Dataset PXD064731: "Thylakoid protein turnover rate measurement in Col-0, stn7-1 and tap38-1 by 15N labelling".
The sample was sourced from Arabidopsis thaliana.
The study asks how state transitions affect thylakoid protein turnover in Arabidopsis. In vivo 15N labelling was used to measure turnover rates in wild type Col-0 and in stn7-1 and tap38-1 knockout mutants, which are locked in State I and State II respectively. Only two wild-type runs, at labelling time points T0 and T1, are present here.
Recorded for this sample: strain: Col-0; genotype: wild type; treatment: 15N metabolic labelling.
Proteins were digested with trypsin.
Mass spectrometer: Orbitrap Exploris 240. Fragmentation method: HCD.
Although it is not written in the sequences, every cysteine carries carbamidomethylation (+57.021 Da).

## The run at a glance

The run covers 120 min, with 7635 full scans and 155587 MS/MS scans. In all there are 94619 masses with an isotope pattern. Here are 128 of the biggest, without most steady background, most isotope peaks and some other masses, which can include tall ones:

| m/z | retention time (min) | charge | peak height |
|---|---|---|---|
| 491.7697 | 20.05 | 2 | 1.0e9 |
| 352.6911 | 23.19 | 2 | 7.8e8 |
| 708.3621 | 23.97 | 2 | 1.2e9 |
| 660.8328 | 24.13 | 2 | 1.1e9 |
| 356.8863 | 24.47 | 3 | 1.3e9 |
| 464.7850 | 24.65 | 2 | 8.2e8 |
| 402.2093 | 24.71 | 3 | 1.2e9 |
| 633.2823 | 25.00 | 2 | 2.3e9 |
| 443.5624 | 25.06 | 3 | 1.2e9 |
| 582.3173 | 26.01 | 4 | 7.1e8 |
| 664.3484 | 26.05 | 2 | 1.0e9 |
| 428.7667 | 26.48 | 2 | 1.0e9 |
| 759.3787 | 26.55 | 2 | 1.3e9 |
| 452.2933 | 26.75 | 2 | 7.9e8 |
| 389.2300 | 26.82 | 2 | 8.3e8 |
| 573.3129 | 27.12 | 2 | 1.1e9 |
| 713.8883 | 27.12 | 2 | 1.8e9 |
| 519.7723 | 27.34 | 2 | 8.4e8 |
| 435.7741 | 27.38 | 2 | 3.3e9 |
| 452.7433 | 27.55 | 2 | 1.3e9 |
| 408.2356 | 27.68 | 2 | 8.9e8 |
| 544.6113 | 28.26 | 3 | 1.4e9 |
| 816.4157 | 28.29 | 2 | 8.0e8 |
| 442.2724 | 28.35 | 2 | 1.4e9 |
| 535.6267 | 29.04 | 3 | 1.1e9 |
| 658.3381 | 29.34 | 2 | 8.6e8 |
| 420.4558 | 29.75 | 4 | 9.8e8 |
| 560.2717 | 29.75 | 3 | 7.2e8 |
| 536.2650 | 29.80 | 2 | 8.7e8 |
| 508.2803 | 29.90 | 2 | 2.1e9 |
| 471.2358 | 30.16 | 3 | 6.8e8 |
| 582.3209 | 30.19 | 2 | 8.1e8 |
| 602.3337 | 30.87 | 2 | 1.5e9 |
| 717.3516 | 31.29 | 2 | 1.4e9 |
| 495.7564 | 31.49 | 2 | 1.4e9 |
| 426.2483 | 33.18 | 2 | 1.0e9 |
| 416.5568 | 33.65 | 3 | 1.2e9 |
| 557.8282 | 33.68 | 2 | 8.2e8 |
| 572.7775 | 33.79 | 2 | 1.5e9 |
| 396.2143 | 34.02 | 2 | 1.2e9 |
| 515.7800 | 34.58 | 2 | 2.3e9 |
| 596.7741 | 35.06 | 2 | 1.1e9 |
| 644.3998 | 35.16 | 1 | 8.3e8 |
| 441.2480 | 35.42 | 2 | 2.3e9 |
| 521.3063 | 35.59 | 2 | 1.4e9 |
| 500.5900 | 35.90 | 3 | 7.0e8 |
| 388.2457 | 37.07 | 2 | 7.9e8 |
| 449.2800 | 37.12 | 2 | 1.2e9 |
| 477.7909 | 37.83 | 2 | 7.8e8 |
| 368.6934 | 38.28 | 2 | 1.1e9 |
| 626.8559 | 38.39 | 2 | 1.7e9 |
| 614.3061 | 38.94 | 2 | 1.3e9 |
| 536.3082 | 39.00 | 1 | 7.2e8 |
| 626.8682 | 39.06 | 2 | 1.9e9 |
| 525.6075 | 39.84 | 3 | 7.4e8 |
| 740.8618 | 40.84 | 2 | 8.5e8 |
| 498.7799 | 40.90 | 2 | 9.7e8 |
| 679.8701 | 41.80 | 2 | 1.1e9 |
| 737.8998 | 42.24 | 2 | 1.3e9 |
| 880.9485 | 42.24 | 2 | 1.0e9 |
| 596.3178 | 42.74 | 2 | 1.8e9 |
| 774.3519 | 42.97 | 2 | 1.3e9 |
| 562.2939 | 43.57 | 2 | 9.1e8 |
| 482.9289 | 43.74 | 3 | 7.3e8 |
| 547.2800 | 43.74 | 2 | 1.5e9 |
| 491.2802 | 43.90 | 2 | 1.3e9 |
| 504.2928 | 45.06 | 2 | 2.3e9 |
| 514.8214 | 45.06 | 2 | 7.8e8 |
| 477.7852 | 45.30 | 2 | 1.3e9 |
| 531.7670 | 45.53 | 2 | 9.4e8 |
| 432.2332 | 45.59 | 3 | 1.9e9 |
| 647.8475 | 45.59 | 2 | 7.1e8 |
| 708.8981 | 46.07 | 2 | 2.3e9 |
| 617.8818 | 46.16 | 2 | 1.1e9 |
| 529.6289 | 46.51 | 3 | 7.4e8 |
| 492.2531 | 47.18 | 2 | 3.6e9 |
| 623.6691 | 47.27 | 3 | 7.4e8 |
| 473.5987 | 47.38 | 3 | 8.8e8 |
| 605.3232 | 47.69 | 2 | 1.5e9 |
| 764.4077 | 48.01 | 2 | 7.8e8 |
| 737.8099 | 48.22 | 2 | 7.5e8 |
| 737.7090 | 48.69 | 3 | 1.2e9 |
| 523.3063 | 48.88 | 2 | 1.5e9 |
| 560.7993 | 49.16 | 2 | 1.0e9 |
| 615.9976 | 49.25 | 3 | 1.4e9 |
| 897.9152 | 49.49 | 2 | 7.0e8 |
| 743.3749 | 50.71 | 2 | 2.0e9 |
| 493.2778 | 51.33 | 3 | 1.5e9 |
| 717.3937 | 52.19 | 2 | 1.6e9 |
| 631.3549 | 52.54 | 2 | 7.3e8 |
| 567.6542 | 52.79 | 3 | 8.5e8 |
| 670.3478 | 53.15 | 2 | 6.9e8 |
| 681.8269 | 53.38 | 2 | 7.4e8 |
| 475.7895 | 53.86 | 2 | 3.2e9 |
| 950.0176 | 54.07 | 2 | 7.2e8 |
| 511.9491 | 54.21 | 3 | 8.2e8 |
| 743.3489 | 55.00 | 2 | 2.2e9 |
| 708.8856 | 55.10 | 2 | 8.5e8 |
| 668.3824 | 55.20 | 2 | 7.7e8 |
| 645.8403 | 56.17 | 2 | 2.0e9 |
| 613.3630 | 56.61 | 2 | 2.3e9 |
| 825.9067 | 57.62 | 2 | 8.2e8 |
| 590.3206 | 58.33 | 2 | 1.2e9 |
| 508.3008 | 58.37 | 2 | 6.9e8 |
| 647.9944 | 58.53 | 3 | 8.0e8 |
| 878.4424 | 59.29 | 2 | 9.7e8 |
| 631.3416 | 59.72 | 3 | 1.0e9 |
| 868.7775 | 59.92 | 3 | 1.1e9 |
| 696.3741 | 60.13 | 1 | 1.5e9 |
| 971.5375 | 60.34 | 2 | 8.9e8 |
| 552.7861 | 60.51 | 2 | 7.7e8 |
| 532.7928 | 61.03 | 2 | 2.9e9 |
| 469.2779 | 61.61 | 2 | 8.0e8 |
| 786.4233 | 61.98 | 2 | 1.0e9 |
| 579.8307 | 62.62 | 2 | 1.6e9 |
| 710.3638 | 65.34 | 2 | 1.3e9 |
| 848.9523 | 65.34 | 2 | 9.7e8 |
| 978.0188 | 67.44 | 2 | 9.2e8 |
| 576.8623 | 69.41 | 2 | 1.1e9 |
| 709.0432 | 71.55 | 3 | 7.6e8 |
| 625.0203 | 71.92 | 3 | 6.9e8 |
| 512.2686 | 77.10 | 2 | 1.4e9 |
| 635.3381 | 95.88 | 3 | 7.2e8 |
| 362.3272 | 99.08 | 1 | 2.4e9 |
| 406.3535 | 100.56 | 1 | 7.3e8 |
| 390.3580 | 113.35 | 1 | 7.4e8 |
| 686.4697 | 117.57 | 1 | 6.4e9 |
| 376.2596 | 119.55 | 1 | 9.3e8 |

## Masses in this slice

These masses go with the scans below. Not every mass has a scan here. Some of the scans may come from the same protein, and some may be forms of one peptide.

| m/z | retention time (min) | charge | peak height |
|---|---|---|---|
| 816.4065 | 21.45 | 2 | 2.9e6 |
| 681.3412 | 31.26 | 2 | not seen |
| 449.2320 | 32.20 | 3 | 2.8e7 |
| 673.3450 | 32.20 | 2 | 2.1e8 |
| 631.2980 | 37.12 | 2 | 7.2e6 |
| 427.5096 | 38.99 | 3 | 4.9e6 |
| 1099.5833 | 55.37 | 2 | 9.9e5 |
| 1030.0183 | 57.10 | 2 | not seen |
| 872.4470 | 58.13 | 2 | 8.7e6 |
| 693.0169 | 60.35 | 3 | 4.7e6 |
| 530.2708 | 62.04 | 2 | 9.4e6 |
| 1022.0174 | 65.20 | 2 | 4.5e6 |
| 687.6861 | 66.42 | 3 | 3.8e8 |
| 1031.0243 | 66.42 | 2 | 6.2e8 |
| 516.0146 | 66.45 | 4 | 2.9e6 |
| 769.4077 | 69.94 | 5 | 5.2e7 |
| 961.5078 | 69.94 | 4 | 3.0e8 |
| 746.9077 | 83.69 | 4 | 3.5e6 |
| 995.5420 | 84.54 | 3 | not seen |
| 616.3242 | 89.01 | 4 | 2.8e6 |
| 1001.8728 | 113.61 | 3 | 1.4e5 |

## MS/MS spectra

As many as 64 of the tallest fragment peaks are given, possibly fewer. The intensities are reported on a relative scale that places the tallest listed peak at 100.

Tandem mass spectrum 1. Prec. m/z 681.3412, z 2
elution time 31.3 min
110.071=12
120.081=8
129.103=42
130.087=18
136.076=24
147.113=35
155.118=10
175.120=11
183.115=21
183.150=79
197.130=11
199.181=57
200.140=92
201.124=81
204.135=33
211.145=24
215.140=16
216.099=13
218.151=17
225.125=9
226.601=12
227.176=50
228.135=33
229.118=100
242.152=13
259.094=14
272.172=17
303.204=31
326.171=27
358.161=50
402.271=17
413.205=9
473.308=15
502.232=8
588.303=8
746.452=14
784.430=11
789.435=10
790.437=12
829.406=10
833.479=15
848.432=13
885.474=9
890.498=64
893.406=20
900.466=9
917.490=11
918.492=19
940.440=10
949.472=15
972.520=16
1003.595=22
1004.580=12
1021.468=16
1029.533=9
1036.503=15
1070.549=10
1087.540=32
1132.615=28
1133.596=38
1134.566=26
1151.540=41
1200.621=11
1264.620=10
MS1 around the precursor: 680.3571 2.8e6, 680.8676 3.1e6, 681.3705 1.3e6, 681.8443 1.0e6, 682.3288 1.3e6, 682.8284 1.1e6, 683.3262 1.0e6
Interpreted peaks: 175.120 -> y1; 183.150 -> a2; 211.145 -> b2; 272.172 -> y2; 326.171 -> b3; 413.205 -> b4; 784.430 -> y7-CH4SO; 848.432 -> y7; 949.472 -> y8; 1036.503 -> y9; 1087.540 -> y10-CH4SO; 1151.540 -> y10; 1200.621 -> y11-CH4SO; 1264.620 -> y11
Match: PLDSTSTM(ox)LQPR
P(correct): 0.95
Close rivals: n/a

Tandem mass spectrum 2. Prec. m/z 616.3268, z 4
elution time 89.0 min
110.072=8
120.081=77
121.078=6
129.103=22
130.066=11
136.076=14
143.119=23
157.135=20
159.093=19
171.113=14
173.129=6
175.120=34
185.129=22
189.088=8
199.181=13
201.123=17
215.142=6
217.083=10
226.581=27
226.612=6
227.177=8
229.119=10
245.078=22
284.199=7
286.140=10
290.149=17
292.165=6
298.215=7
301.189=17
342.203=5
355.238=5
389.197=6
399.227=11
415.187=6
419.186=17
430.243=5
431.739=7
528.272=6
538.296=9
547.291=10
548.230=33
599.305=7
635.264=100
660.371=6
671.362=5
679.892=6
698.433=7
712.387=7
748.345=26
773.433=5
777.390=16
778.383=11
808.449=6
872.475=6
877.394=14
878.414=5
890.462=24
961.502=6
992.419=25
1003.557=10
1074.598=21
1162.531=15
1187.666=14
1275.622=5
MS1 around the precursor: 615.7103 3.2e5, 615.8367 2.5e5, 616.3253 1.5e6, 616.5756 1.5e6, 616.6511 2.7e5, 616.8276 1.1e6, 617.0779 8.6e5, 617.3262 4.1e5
Interpreted peaks: 136.076 -> imm(Y); 143.119 -> internal LG-CO; 157.135 -> internal IA-CO; 171.113 -> internal LG; 173.129 -> internal LS-CO; 175.120 -> y1; 185.129 -> internal IA; 189.088 -> internal SE-CO; 199.181 -> internal II-CO; 201.123 -> internal LS; 217.083 -> internal SE; 227.177 -> internal II; 229.119 -> internal DI; 245.078 -> internal DE; 284.199 -> internal ILG; 286.140 -> internal GLD; 290.149 -> y2; 292.165 -> b2; 298.215 -> internal IIA; 342.203 -> internal DII; 355.238 -> internal AILG; 389.197 -> b6++; 399.227 -> internal LGLD; 415.187 -> internal GLDE; 419.186 -> y3; 548.230 -> y4; 635.264 -> y5; 748.345 -> y6; 777.390 -> b6; 778.383 -> y14-NH3++; 877.394 -> y7; 890.462 -> b7; 992.419 -> y8; 1003.557 -> b8; 1074.598 -> b9; 1162.531 -> y10; 1187.666 -> b10; 1275.622 -> y11
Match: YKELQDIIAILGLDELSEEDR
P(correct): 0.99
Close rivals: n/a

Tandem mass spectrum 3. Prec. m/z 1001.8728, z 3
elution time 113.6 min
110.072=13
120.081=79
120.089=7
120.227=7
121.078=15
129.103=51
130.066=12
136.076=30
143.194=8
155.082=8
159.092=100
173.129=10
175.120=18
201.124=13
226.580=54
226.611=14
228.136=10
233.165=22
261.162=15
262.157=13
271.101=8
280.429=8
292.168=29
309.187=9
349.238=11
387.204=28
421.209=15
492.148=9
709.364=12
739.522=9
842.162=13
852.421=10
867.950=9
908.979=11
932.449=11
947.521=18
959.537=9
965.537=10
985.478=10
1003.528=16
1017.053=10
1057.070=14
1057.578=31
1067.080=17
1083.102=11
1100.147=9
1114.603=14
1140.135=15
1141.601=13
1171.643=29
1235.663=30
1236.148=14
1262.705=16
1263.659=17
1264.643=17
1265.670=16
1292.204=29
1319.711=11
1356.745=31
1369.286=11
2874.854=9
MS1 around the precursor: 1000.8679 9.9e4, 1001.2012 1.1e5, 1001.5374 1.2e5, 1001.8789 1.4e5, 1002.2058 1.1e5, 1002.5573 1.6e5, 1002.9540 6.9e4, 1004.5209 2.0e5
Interpreted peaks: -
Match: unknown

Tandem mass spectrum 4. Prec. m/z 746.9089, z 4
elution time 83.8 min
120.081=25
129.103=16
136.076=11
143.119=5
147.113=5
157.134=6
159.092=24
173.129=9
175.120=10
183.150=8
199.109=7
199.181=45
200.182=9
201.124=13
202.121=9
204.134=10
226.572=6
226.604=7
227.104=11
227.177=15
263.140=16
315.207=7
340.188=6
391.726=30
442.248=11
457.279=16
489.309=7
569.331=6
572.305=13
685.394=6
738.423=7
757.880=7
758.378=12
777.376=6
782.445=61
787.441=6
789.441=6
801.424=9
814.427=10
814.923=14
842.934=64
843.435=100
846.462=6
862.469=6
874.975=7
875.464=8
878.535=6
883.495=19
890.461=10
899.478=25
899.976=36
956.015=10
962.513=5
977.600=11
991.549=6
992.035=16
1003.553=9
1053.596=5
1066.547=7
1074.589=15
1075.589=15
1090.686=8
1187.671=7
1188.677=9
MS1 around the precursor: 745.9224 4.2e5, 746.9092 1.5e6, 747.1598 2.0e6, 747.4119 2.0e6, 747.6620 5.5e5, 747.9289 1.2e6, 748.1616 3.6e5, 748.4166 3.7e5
Interpreted peaks: -
Match: no peptide assigned

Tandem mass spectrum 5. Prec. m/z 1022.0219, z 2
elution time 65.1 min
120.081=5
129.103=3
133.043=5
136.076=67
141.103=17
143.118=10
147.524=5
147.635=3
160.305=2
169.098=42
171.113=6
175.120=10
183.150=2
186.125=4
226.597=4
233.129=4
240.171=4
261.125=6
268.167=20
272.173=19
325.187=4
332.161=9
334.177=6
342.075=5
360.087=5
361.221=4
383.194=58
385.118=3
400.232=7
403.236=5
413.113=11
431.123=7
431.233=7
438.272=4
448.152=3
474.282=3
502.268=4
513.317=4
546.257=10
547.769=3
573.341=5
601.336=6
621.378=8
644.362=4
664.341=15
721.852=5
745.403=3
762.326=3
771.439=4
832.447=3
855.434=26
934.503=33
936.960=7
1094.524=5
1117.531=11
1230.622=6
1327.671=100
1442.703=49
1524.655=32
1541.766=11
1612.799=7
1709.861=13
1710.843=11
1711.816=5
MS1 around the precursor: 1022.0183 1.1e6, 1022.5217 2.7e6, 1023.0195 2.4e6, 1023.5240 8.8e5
Interpreted peaks: 136.076 -> imm(Y); 141.103 -> internal PA-CO; 143.118 -> a2; 169.098 -> internal PA; 171.113 -> b2; 175.120 -> y1; 233.129 -> internal YP-CO; 261.125 -> internal YP; 268.167 -> internal PAV; 272.173 -> y2; 332.161 -> internal YPA; 334.177 -> b3; 383.194 -> internal PAVD; 400.232 -> y3; 403.236 -> a4; 431.233 -> b4; 502.268 -> b5; 513.317 -> y4; 573.341 -> a6; 601.336 -> b6; 644.362 -> y5; 664.341 -> y12++; 721.852 -> y13++; 745.403 -> y6; 832.447 -> y7; 855.434 -> y16++; 936.960 -> y17++; 1117.531 -> y10; 1230.622 -> y11; 1327.671 -> y12; 1442.703 -> y13; 1541.766 -> y14; 1612.799 -> y15; 1709.861 -> y16
Match: GIYPAVDPLD(-h2o)STSTMLQPR
P(correct): 0.55
Close rivals: GIYPAVDPLDST(-h2o)STMLQPR (0.20); GIYPAVDPLDS(-h2o)TSTMLQPR (0.10)
Positional isomers that this scan does not fully resolve.

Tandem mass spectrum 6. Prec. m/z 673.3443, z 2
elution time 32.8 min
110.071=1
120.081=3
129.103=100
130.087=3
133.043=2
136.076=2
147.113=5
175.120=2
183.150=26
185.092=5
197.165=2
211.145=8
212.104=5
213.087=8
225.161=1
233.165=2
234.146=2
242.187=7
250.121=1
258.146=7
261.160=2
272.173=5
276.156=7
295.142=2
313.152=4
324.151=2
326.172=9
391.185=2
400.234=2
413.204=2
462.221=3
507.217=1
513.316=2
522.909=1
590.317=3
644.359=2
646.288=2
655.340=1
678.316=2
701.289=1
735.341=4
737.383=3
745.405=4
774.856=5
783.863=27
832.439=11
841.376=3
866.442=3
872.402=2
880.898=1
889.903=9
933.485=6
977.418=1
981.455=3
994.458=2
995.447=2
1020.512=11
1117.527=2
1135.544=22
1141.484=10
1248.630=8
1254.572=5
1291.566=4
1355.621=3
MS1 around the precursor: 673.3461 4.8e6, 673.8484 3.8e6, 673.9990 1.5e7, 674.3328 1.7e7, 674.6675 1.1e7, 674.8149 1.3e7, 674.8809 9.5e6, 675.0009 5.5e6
Compared with scan 1, the neutral mass is about 15.99 Da lighter. The peaks in common include scan 1's b2, b3, b4, y1 and y2. Moved by the same mass: scan 1's y7 to 832.439, y8 to 933.485, y9 to 1020.512, y10 to 1135.544, y11 to 1248.630.
Interpreted peaks: 175.120 -> y1; 183.150 -> a2; 211.145 -> b2; 272.173 -> y2; 326.172 -> b3; 400.234 -> y3; 413.204 -> b4; 513.316 -> y4; 644.359 -> y5; 745.405 -> y6; 832.439 -> y7; 933.485 -> y8; 1020.512 -> y9; 1117.527 -> y10-H2O; 1135.544 -> y10; 1248.630 -> y11
Match: PLDSTSTMLQPR
P(correct): 0.99
Close rivals: n/a

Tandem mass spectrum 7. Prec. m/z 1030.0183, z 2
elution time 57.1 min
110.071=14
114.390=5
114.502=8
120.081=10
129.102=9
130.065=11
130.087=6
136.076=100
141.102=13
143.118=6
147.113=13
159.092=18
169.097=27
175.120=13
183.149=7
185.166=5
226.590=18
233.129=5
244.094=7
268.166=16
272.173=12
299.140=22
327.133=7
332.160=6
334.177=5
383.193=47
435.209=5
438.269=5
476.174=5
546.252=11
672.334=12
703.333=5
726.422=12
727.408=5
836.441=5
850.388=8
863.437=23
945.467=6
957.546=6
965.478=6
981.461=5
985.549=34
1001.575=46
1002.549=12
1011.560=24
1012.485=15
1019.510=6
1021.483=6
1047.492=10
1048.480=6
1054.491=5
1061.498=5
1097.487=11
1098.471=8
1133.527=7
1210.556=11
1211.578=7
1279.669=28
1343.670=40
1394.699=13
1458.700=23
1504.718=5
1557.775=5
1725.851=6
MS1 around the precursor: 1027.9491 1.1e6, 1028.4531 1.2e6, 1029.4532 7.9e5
Interpreted peaks: 136.076 -> imm(Y); 143.118 -> a2; 175.120 -> y1; 268.166 -> internal PAV; 272.173 -> y2; 332.160 -> internal YPA; 334.177 -> b3; 383.193 -> internal PAVD; 672.334 -> y12++; 863.437 -> y16++; 1133.527 -> y10; 1279.669 -> y12-CH4SO; 1343.670 -> y12; 1394.699 -> y13-CH4SO; 1458.700 -> y13; 1557.775 -> y14; 1725.851 -> y16
Match: GIYPAVDPLD(-h2o)STSTM(ox)LQPR
P(correct): 0.20
Close rivals: GIYPAVDPLDSTST(-h2o)M(ox)LQPR (0.05); GIYPAVDPLDST(-h2o)STM(ox)LQPR (0.05)
Positional isomers that this scan does not fully resolve.

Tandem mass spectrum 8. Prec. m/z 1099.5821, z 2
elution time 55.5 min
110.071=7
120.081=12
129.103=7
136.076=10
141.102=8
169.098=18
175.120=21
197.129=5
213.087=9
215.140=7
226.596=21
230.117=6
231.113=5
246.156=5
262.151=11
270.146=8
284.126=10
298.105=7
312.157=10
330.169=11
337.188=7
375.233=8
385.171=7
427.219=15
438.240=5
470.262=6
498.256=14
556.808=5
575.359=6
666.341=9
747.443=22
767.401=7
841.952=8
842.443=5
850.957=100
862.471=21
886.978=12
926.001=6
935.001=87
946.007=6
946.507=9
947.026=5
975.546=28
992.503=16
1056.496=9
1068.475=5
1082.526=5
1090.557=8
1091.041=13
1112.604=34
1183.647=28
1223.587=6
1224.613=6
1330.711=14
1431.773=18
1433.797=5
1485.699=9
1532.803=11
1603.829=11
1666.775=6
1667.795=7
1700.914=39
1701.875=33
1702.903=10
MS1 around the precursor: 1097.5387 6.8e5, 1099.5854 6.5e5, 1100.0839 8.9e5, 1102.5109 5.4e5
Interpreted peaks: 110.071 -> imm(H); 120.081 -> imm(F); 141.102 -> internal PA-CO; 169.098 -> internal PA; 175.120 -> y1; 197.129 -> b2-H2O; 213.087 -> internal DP; 215.140 -> b2; 262.151 -> y2; 270.146 -> internal PAT; 284.126 -> internal DPA; 312.157 -> b3-H2O; 330.169 -> b3; 337.188 -> internal PAPA; 375.233 -> y3; 385.171 -> internal TDPA; 427.219 -> b4; 470.262 -> a5; 498.256 -> b5; 556.808 -> y10++; 575.359 -> y5; 666.341 -> b7; 747.443 -> y7; 767.401 -> b8; 841.952 -> y16-H2O++; 842.443 -> y16-NH3++; 850.957 -> y16++; 862.471 -> y8; 926.001 -> y18-H2O++; 935.001 -> y18++; 975.546 -> y9; 992.503 -> y19++; 1090.557 -> p-H2O++; 1112.604 -> y10; 1183.647 -> y11; 1223.587 -> b12; 1330.711 -> y12; 1431.773 -> y13; 1532.803 -> y14; 1603.829 -> y15; 1700.914 -> y16
Match: LTDPAPATTFAHLDATTVLSR
P(correct): 0.99
Close rivals: n/a

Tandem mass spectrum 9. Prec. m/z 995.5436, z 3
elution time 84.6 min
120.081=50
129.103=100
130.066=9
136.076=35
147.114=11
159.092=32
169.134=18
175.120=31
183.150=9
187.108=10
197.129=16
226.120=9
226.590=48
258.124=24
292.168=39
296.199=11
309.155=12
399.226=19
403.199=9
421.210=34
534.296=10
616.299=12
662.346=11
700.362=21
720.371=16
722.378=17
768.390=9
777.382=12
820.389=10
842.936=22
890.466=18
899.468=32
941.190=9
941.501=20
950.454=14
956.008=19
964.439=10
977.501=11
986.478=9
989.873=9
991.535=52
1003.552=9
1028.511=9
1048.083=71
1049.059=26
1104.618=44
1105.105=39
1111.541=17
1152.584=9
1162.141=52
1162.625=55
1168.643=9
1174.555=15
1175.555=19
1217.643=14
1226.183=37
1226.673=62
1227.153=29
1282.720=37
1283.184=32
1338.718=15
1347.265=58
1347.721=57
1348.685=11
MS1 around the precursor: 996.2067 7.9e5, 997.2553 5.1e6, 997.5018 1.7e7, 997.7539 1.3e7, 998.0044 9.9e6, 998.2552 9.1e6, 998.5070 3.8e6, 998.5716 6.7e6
Interpreted peaks: 136.076 -> imm(Y); 175.120 -> y1; 292.168 -> b2; 399.226 -> internal LGLD; 403.199 -> b3-H2O; 421.210 -> b3; 534.296 -> b4; 662.346 -> b5; 700.362 -> y12++; 777.382 -> b6; 842.936 -> y15++; 890.466 -> b7; 899.468 -> y16++; 941.190 -> y25+++; 941.501 -> y8; 956.008 -> y17++; 989.873 -> p-NH3+++; 991.535 -> y18++; 1003.552 -> b8; 1048.083 -> y19++; 1104.618 -> y20++; 1162.141 -> y21++; 1217.643 -> y22-NH3++; 1282.720 -> y23++; 1338.718 -> y24-NH3++
Match: YKELQDIIAILGLDELSEED(-h2o)RLTVAR
P(correct): 0.40
Close rivals: YKELQDIIAILGLDELSEEDRLT(-h2o)VAR (0.15); YKELQDIIAILGLDELSEE(-h2o)DRLTVAR (0.10); YKELQDIIAILGLDE(-h2o)LSEEDRLTVAR (0.10)
Positional isomers that this scan does not fully resolve.

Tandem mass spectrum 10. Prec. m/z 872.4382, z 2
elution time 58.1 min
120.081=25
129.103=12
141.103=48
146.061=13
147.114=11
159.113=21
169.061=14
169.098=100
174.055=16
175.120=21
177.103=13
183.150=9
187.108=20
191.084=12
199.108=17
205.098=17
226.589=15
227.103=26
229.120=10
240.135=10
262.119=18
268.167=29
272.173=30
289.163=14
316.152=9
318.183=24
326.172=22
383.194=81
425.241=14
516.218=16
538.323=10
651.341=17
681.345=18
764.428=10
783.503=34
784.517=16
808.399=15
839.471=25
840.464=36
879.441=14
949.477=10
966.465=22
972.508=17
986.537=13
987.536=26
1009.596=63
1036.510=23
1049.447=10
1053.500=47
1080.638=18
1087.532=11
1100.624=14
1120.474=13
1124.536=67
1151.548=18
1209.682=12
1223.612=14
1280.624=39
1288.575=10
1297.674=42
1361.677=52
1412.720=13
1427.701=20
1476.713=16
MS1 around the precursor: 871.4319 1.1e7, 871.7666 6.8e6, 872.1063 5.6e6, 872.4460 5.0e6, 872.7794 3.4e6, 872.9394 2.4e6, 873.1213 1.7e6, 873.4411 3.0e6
Relative to scan 1, the neutral mass is about 382.19 Da heavier. Recurring here: that scan's y1, y2, y8, y9 and y10.
Interpreted peaks: 141.103 -> a2; 169.098 -> b2; 175.120 -> y1; 268.167 -> b3; 272.173 -> y2; 316.152 -> internal LDS; 326.172 -> internal DPL; 383.194 -> b4; 425.241 -> internal VDPL; 681.345 -> y12++; 949.477 -> y8; 972.508 -> y9-CH4SO; 1036.510 -> y9; 1151.548 -> y10; 1297.674 -> y12-CH4SO; 1361.677 -> y12; 1476.713 -> y13
Match: PAVDPLDSTSTM(ox)LQPR
P(correct): 0.99
Close rivals: n/a

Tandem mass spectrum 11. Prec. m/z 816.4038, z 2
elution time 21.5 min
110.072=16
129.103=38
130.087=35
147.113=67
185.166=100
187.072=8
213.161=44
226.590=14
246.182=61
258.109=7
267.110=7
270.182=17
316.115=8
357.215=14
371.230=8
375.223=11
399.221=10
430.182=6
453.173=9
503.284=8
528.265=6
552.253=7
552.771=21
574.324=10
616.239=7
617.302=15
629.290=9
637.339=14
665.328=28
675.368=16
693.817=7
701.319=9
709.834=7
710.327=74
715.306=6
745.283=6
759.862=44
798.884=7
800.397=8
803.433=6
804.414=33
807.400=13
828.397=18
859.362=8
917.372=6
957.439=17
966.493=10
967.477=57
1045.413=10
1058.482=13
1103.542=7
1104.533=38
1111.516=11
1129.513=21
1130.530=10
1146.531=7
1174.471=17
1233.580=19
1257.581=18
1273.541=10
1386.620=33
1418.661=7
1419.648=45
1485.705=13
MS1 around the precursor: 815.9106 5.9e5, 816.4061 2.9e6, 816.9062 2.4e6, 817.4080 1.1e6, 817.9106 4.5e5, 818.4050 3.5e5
Interpreted peaks: 110.072 -> imm(H); 129.103 -> y1-H2O; 130.087 -> y1-NH3; 147.113 -> y1; 185.166 -> a2; 187.072 -> internal GE; 213.161 -> b2; 246.182 -> y2; 258.109 -> internal QQ(deam); 267.110 -> internal EH; 270.182 -> b3; 316.115 -> internal GEE; 357.215 -> y3-H2O; 371.230 -> a4; 375.223 -> y3; 399.221 -> b4; 453.173 -> internal GEEH; 503.284 -> y4; 528.265 -> b5; 552.771 -> y9++; 574.324 -> y5; 617.302 -> y10++; 629.290 -> b11++; 665.328 -> b6; 675.368 -> y6; 693.817 -> b12++; 701.319 -> y12-H2O++; 710.327 -> y12++; 759.862 -> y13++; 800.397 -> a7; 804.414 -> y7; 807.400 -> p-H2O++; 828.397 -> b7; 957.439 -> b8; 967.477 -> y8; 1058.482 -> b9; 1104.533 -> y9; 1111.516 -> b10-H2O; 1129.513 -> b10; 1233.580 -> y10; 1257.581 -> b11; 1386.620 -> b12; 1419.648 -> y12; 1485.705 -> b13
Match: IVGEEHYETAQQ(deam)VK
P(correct): 0.99
Close rivals: n/a

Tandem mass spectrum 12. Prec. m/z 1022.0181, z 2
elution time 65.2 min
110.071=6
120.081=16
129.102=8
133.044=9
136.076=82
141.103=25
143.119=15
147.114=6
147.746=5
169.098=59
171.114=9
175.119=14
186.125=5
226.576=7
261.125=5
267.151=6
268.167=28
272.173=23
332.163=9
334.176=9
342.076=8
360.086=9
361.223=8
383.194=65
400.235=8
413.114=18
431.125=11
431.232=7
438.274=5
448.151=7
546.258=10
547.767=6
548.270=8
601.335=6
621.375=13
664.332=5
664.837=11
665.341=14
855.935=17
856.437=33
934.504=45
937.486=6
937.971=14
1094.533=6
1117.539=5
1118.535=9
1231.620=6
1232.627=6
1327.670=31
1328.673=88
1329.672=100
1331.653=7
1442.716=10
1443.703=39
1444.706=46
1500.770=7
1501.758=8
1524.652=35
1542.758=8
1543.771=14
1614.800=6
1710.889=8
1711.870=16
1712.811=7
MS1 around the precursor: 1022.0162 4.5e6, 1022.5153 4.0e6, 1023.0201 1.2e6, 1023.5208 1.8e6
Interpreted peaks: 136.076 -> imm(Y); 143.119 -> a2; 171.114 -> b2; 175.119 -> y1; 272.173 -> y2; 334.176 -> b3; 400.235 -> y3; 431.232 -> b4; 601.335 -> b6; 664.332 -> y12++; 1117.539 -> y10; 1327.670 -> y12; 1442.716 -> y13
Match: GIYPAVDPLD(-h2o)STSTMLQPR
P(correct): 0.35
Close rivals: GIYPAVDPLDST(-h2o)STMLQPR (0.10); GIYPAVDPLDSTST(-h2o)MLQPR (0.10); GIYPAVDPLDS(-h2o)TSTMLQPR (0.05)
Positional isomers that this scan does not fully resolve.

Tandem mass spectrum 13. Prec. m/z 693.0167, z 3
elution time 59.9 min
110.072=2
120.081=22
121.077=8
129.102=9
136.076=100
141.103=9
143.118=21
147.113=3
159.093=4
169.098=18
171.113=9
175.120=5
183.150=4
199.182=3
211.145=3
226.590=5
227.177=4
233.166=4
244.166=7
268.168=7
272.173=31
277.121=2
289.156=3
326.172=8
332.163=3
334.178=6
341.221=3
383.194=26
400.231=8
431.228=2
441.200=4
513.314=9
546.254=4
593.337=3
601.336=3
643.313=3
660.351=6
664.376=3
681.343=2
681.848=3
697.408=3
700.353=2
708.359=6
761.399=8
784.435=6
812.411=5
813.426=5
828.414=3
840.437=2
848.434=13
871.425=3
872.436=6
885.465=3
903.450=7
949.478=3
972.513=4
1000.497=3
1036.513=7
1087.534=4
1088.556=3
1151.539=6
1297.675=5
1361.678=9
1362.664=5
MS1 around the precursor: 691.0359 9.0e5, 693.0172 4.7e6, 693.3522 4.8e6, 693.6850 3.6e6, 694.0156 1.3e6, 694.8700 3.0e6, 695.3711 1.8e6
Relative to scan 10, the neutral mass is about 333.17 Da heavier. The peaks in common include scan 10's y1, y2, y8, y9, y10, y12 and y12++. Moved by the same mass: that scan's b3 to 601.336 (b6 here).
Interpreted peaks: 136.076 -> imm(Y); 141.103 -> internal PA-CO; 143.118 -> a2; 169.098 -> internal PA; 171.113 -> b2; 175.120 -> y1; 183.150 -> internal PL-CO; 211.145 -> internal PL; 268.168 -> internal PAV; 272.173 -> y2; 326.172 -> internal DPL; 332.163 -> internal YPA; 334.178 -> b3; 383.194 -> internal PAVD; 400.231 -> y3; 431.228 -> b4; 441.200 -> internal DPLD; 513.314 -> y4; 601.336 -> b6; 660.351 -> y5; 681.343 -> y12++; 681.848 -> y12++ iso1; 761.399 -> y6; 784.435 -> y7-CH4SO; 840.437 -> y16-CH4SO++; 848.434 -> y7; 872.436 -> y16++; 949.478 -> y8; 972.513 -> y9-CH4SO; 1036.513 -> y9; 1151.539 -> y10; 1297.675 -> y12-CH4SO; 1361.678 -> y12
Match: GIYPAVDPLDSTSTM(ox)LQPR
P(correct): 0.99
Close rivals: n/a

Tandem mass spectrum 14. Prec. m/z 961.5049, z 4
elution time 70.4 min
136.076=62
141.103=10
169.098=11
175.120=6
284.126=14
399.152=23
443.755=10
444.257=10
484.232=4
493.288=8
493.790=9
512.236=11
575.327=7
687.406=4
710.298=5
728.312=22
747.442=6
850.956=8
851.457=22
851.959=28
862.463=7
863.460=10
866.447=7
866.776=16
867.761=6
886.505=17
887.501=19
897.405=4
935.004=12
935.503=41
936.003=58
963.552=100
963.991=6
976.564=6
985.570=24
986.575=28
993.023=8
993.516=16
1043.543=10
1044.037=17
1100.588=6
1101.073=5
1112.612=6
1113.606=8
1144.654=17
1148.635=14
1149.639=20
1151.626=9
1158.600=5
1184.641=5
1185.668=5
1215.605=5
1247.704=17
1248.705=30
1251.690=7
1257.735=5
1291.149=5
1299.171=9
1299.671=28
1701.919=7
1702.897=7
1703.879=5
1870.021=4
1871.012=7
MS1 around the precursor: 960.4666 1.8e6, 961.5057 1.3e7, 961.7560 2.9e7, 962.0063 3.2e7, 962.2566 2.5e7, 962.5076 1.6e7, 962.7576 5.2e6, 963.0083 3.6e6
Relative to scan 8, this peptide measures about 1644.84 Da heavier. Recurring here: scan 8's y1, y7, y8, y10, y16++ and y18++.
Interpreted peaks: 136.076 -> imm(Y); 169.098 -> b2-NH3; 175.120 -> y1; 284.126 -> internal PAD; 399.152 -> internal PADD; 443.755 -> b9++; 444.257 -> b9++ iso1; 493.288 -> b10++; 493.790 -> b10++ iso1; 512.236 -> internal PADDL; 687.406 -> b7; 747.442 -> y7; 850.956 -> y16++; 862.463 -> y8; 886.505 -> b9; 935.004 -> y18++; 985.570 -> b10; 986.575 -> b10 iso1; 1112.612 -> y10; 1113.606 -> y10 iso1; 1148.635 -> b11; 1149.639 -> b11 iso1; 1247.704 -> b12
Match: KGSITSIQAVYVPADDLTDPAPATTFAHLDATTVLSR
P(correct): 0.90
Close rivals: n/a

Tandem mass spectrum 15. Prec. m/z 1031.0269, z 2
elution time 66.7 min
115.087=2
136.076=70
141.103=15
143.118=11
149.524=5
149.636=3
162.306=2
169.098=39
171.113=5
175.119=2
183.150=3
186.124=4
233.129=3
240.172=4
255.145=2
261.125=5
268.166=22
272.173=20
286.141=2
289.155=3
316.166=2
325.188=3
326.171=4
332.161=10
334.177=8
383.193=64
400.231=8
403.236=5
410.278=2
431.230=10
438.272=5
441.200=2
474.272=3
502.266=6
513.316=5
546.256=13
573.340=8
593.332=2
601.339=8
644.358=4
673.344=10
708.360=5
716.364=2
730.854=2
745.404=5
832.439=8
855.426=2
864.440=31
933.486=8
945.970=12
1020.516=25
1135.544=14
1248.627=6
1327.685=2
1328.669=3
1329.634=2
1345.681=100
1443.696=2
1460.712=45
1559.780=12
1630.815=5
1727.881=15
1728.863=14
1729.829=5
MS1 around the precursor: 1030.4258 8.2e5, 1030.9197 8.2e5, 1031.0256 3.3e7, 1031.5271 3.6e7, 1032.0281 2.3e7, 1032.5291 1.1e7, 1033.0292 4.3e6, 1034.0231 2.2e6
Against scan 13, this peptide measures about 15.99 Da lighter. Shared peaks include that scan's b2, b3, b4, b6, y1, y2, y3 and y4. Shifted by that mass: that scan's y5 to 644.358, y6 to 745.404, y7 to 832.439, y8 to 933.486, y9 to 1020.516.
Interpreted peaks: 136.076 -> imm(Y); 141.103 -> internal PA-CO; 143.118 -> a2; 169.098 -> internal PA; 171.113 -> b2; 175.119 -> y1; 233.129 -> internal YP-CO; 255.145 -> y2-NH3; 261.125 -> internal YP; 268.166 -> internal PAV; 272.173 -> y2; 286.141 -> internal AVD; 316.166 -> b3-H2O; 326.171 -> internal DPL; 332.161 -> internal YPA; 334.177 -> b3; 383.193 -> internal PAVD; 400.231 -> y3; 403.236 -> a4; 431.230 -> b4; 441.200 -> internal DPLD; 474.272 -> a5; 502.266 -> b5; 513.316 -> y4; 573.340 -> a6; 593.332 -> internal PAVDPL; 601.339 -> b6; 644.358 -> y5; 673.344 -> y12++; 716.364 -> b7; 730.854 -> y13++; 745.404 -> y6; 832.439 -> y7; 855.426 -> y16-H2O++; 864.440 -> y16++; 933.486 -> y8; 945.970 -> y17++; 1020.516 -> y9; 1135.544 -> y10; 1248.627 -> y11; 1345.681 -> y12; 1460.712 -> y13; 1559.780 -> y14; 1630.815 -> y15; 1727.881 -> y16
Match: GIYPAVDPLDSTSTMLQPR
P(correct): 0.99
Close rivals: n/a

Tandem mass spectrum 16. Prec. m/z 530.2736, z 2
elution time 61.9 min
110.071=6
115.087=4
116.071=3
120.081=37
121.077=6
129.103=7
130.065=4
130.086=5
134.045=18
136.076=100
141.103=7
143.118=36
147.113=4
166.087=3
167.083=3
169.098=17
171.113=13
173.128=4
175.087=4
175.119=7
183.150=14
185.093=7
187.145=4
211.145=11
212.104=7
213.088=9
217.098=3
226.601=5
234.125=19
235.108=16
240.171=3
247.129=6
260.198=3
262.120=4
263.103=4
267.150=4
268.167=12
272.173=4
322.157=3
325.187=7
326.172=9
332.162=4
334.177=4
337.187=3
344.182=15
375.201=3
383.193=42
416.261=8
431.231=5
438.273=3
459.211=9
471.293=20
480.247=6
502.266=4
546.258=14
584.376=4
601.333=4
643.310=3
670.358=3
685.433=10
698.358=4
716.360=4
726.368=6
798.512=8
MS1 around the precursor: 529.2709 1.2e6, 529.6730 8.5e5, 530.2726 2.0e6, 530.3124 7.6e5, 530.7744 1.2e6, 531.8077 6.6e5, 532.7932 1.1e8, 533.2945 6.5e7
Relative to scan 15, this peptide measures about 1001.51 Da lighter. Recurring here: scan 15's b2, b3, b4, b5, b6 and b7. Shifted by that mass: scan 15's y12 to 344.182 (y3 here), y13 to 459.211 (y4 here), y16 to 726.368 (y7 here).
Interpreted peaks: 134.045 -> y1; 136.076 -> imm(Y); 143.118 -> a2; 171.113 -> b2; 247.129 -> y2; 268.167 -> internal PAV; 326.172 -> y3-H2O; 332.162 -> internal YPA; 334.177 -> b3; 344.182 -> y3; 383.193 -> internal PAVD; 431.231 -> b4; 459.211 -> y4; 480.247 -> internal PAVDP; 502.266 -> b5; 601.333 -> b6; 698.358 -> b7-H2O; 716.360 -> b7; 726.368 -> y7
Match: GIYPAVDPLD
P(correct): 0.99
Close rivals: n/a

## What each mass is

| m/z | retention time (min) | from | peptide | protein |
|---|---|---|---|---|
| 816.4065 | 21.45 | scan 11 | IVGEEHYETAQQ(deam)VK | atpB |
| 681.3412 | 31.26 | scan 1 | PLDSTSTM(ox)LQPR | atpB |
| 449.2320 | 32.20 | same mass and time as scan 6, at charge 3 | PLDSTSTMLQPR | atpB |
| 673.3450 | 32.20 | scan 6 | PLDSTSTMLQPR | atpB |
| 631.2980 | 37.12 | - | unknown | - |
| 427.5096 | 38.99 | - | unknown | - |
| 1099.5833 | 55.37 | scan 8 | LTDPAPATTFAHLDATTVLSR | atpB (or a close relative) |
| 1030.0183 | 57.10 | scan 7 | GIYPAVDPLD(-h2o)STSTM(ox)LQPR (only a guess) | atpB, if the peptide is right |
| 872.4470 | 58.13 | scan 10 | PAVDPLDSTSTM(ox)LQPR | atpB |
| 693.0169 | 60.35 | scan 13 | GIYPAVDPLDSTSTM(ox)LQPR | atpB |
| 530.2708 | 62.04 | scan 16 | GIYPAVDPLD | atpB (or a close relative) |
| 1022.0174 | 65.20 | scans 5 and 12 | GIYPAVDPLD(-h2o)STSTMLQPR (site uncertain) | atpB |
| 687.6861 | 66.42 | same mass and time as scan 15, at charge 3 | GIYPAVDPLDSTSTMLQPR | atpB |
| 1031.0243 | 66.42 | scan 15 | GIYPAVDPLDSTSTMLQPR | atpB |
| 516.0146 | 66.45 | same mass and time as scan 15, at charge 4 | GIYPAVDPLDSTSTMLQPR | atpB |
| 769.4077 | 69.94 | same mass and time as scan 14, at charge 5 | KGSITSIQAVYVPADDLTDPAPATTFAHLDATTVLSR | atpB |
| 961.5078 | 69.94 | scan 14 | KGSITSIQAVYVPADDLTDPAPATTFAHLDATTVLSR | atpB |
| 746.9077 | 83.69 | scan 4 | unknown | - |
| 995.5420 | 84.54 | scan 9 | YKELQDIIAILGLDELSEED(-h2o)RLTVAR (only a guess) | atpB, if the peptide is right |
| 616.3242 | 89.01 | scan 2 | YKELQDIIAILGLDELSEEDR | atpB |
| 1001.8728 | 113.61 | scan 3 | unknown | - |

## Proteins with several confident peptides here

- Scans 1, 2, 5, 6, 8, 10, 11, 13, 14, 15 and 16: 8 peptides of ATP synthase subunit beta, chloroplastic (atpB, P19366). These scans cover residues 318-354, 360-392 and 398-418 of its 498 residues. 2 of the peptides could also come from a close relative. Scans 7, 9 and 12 may belong here too.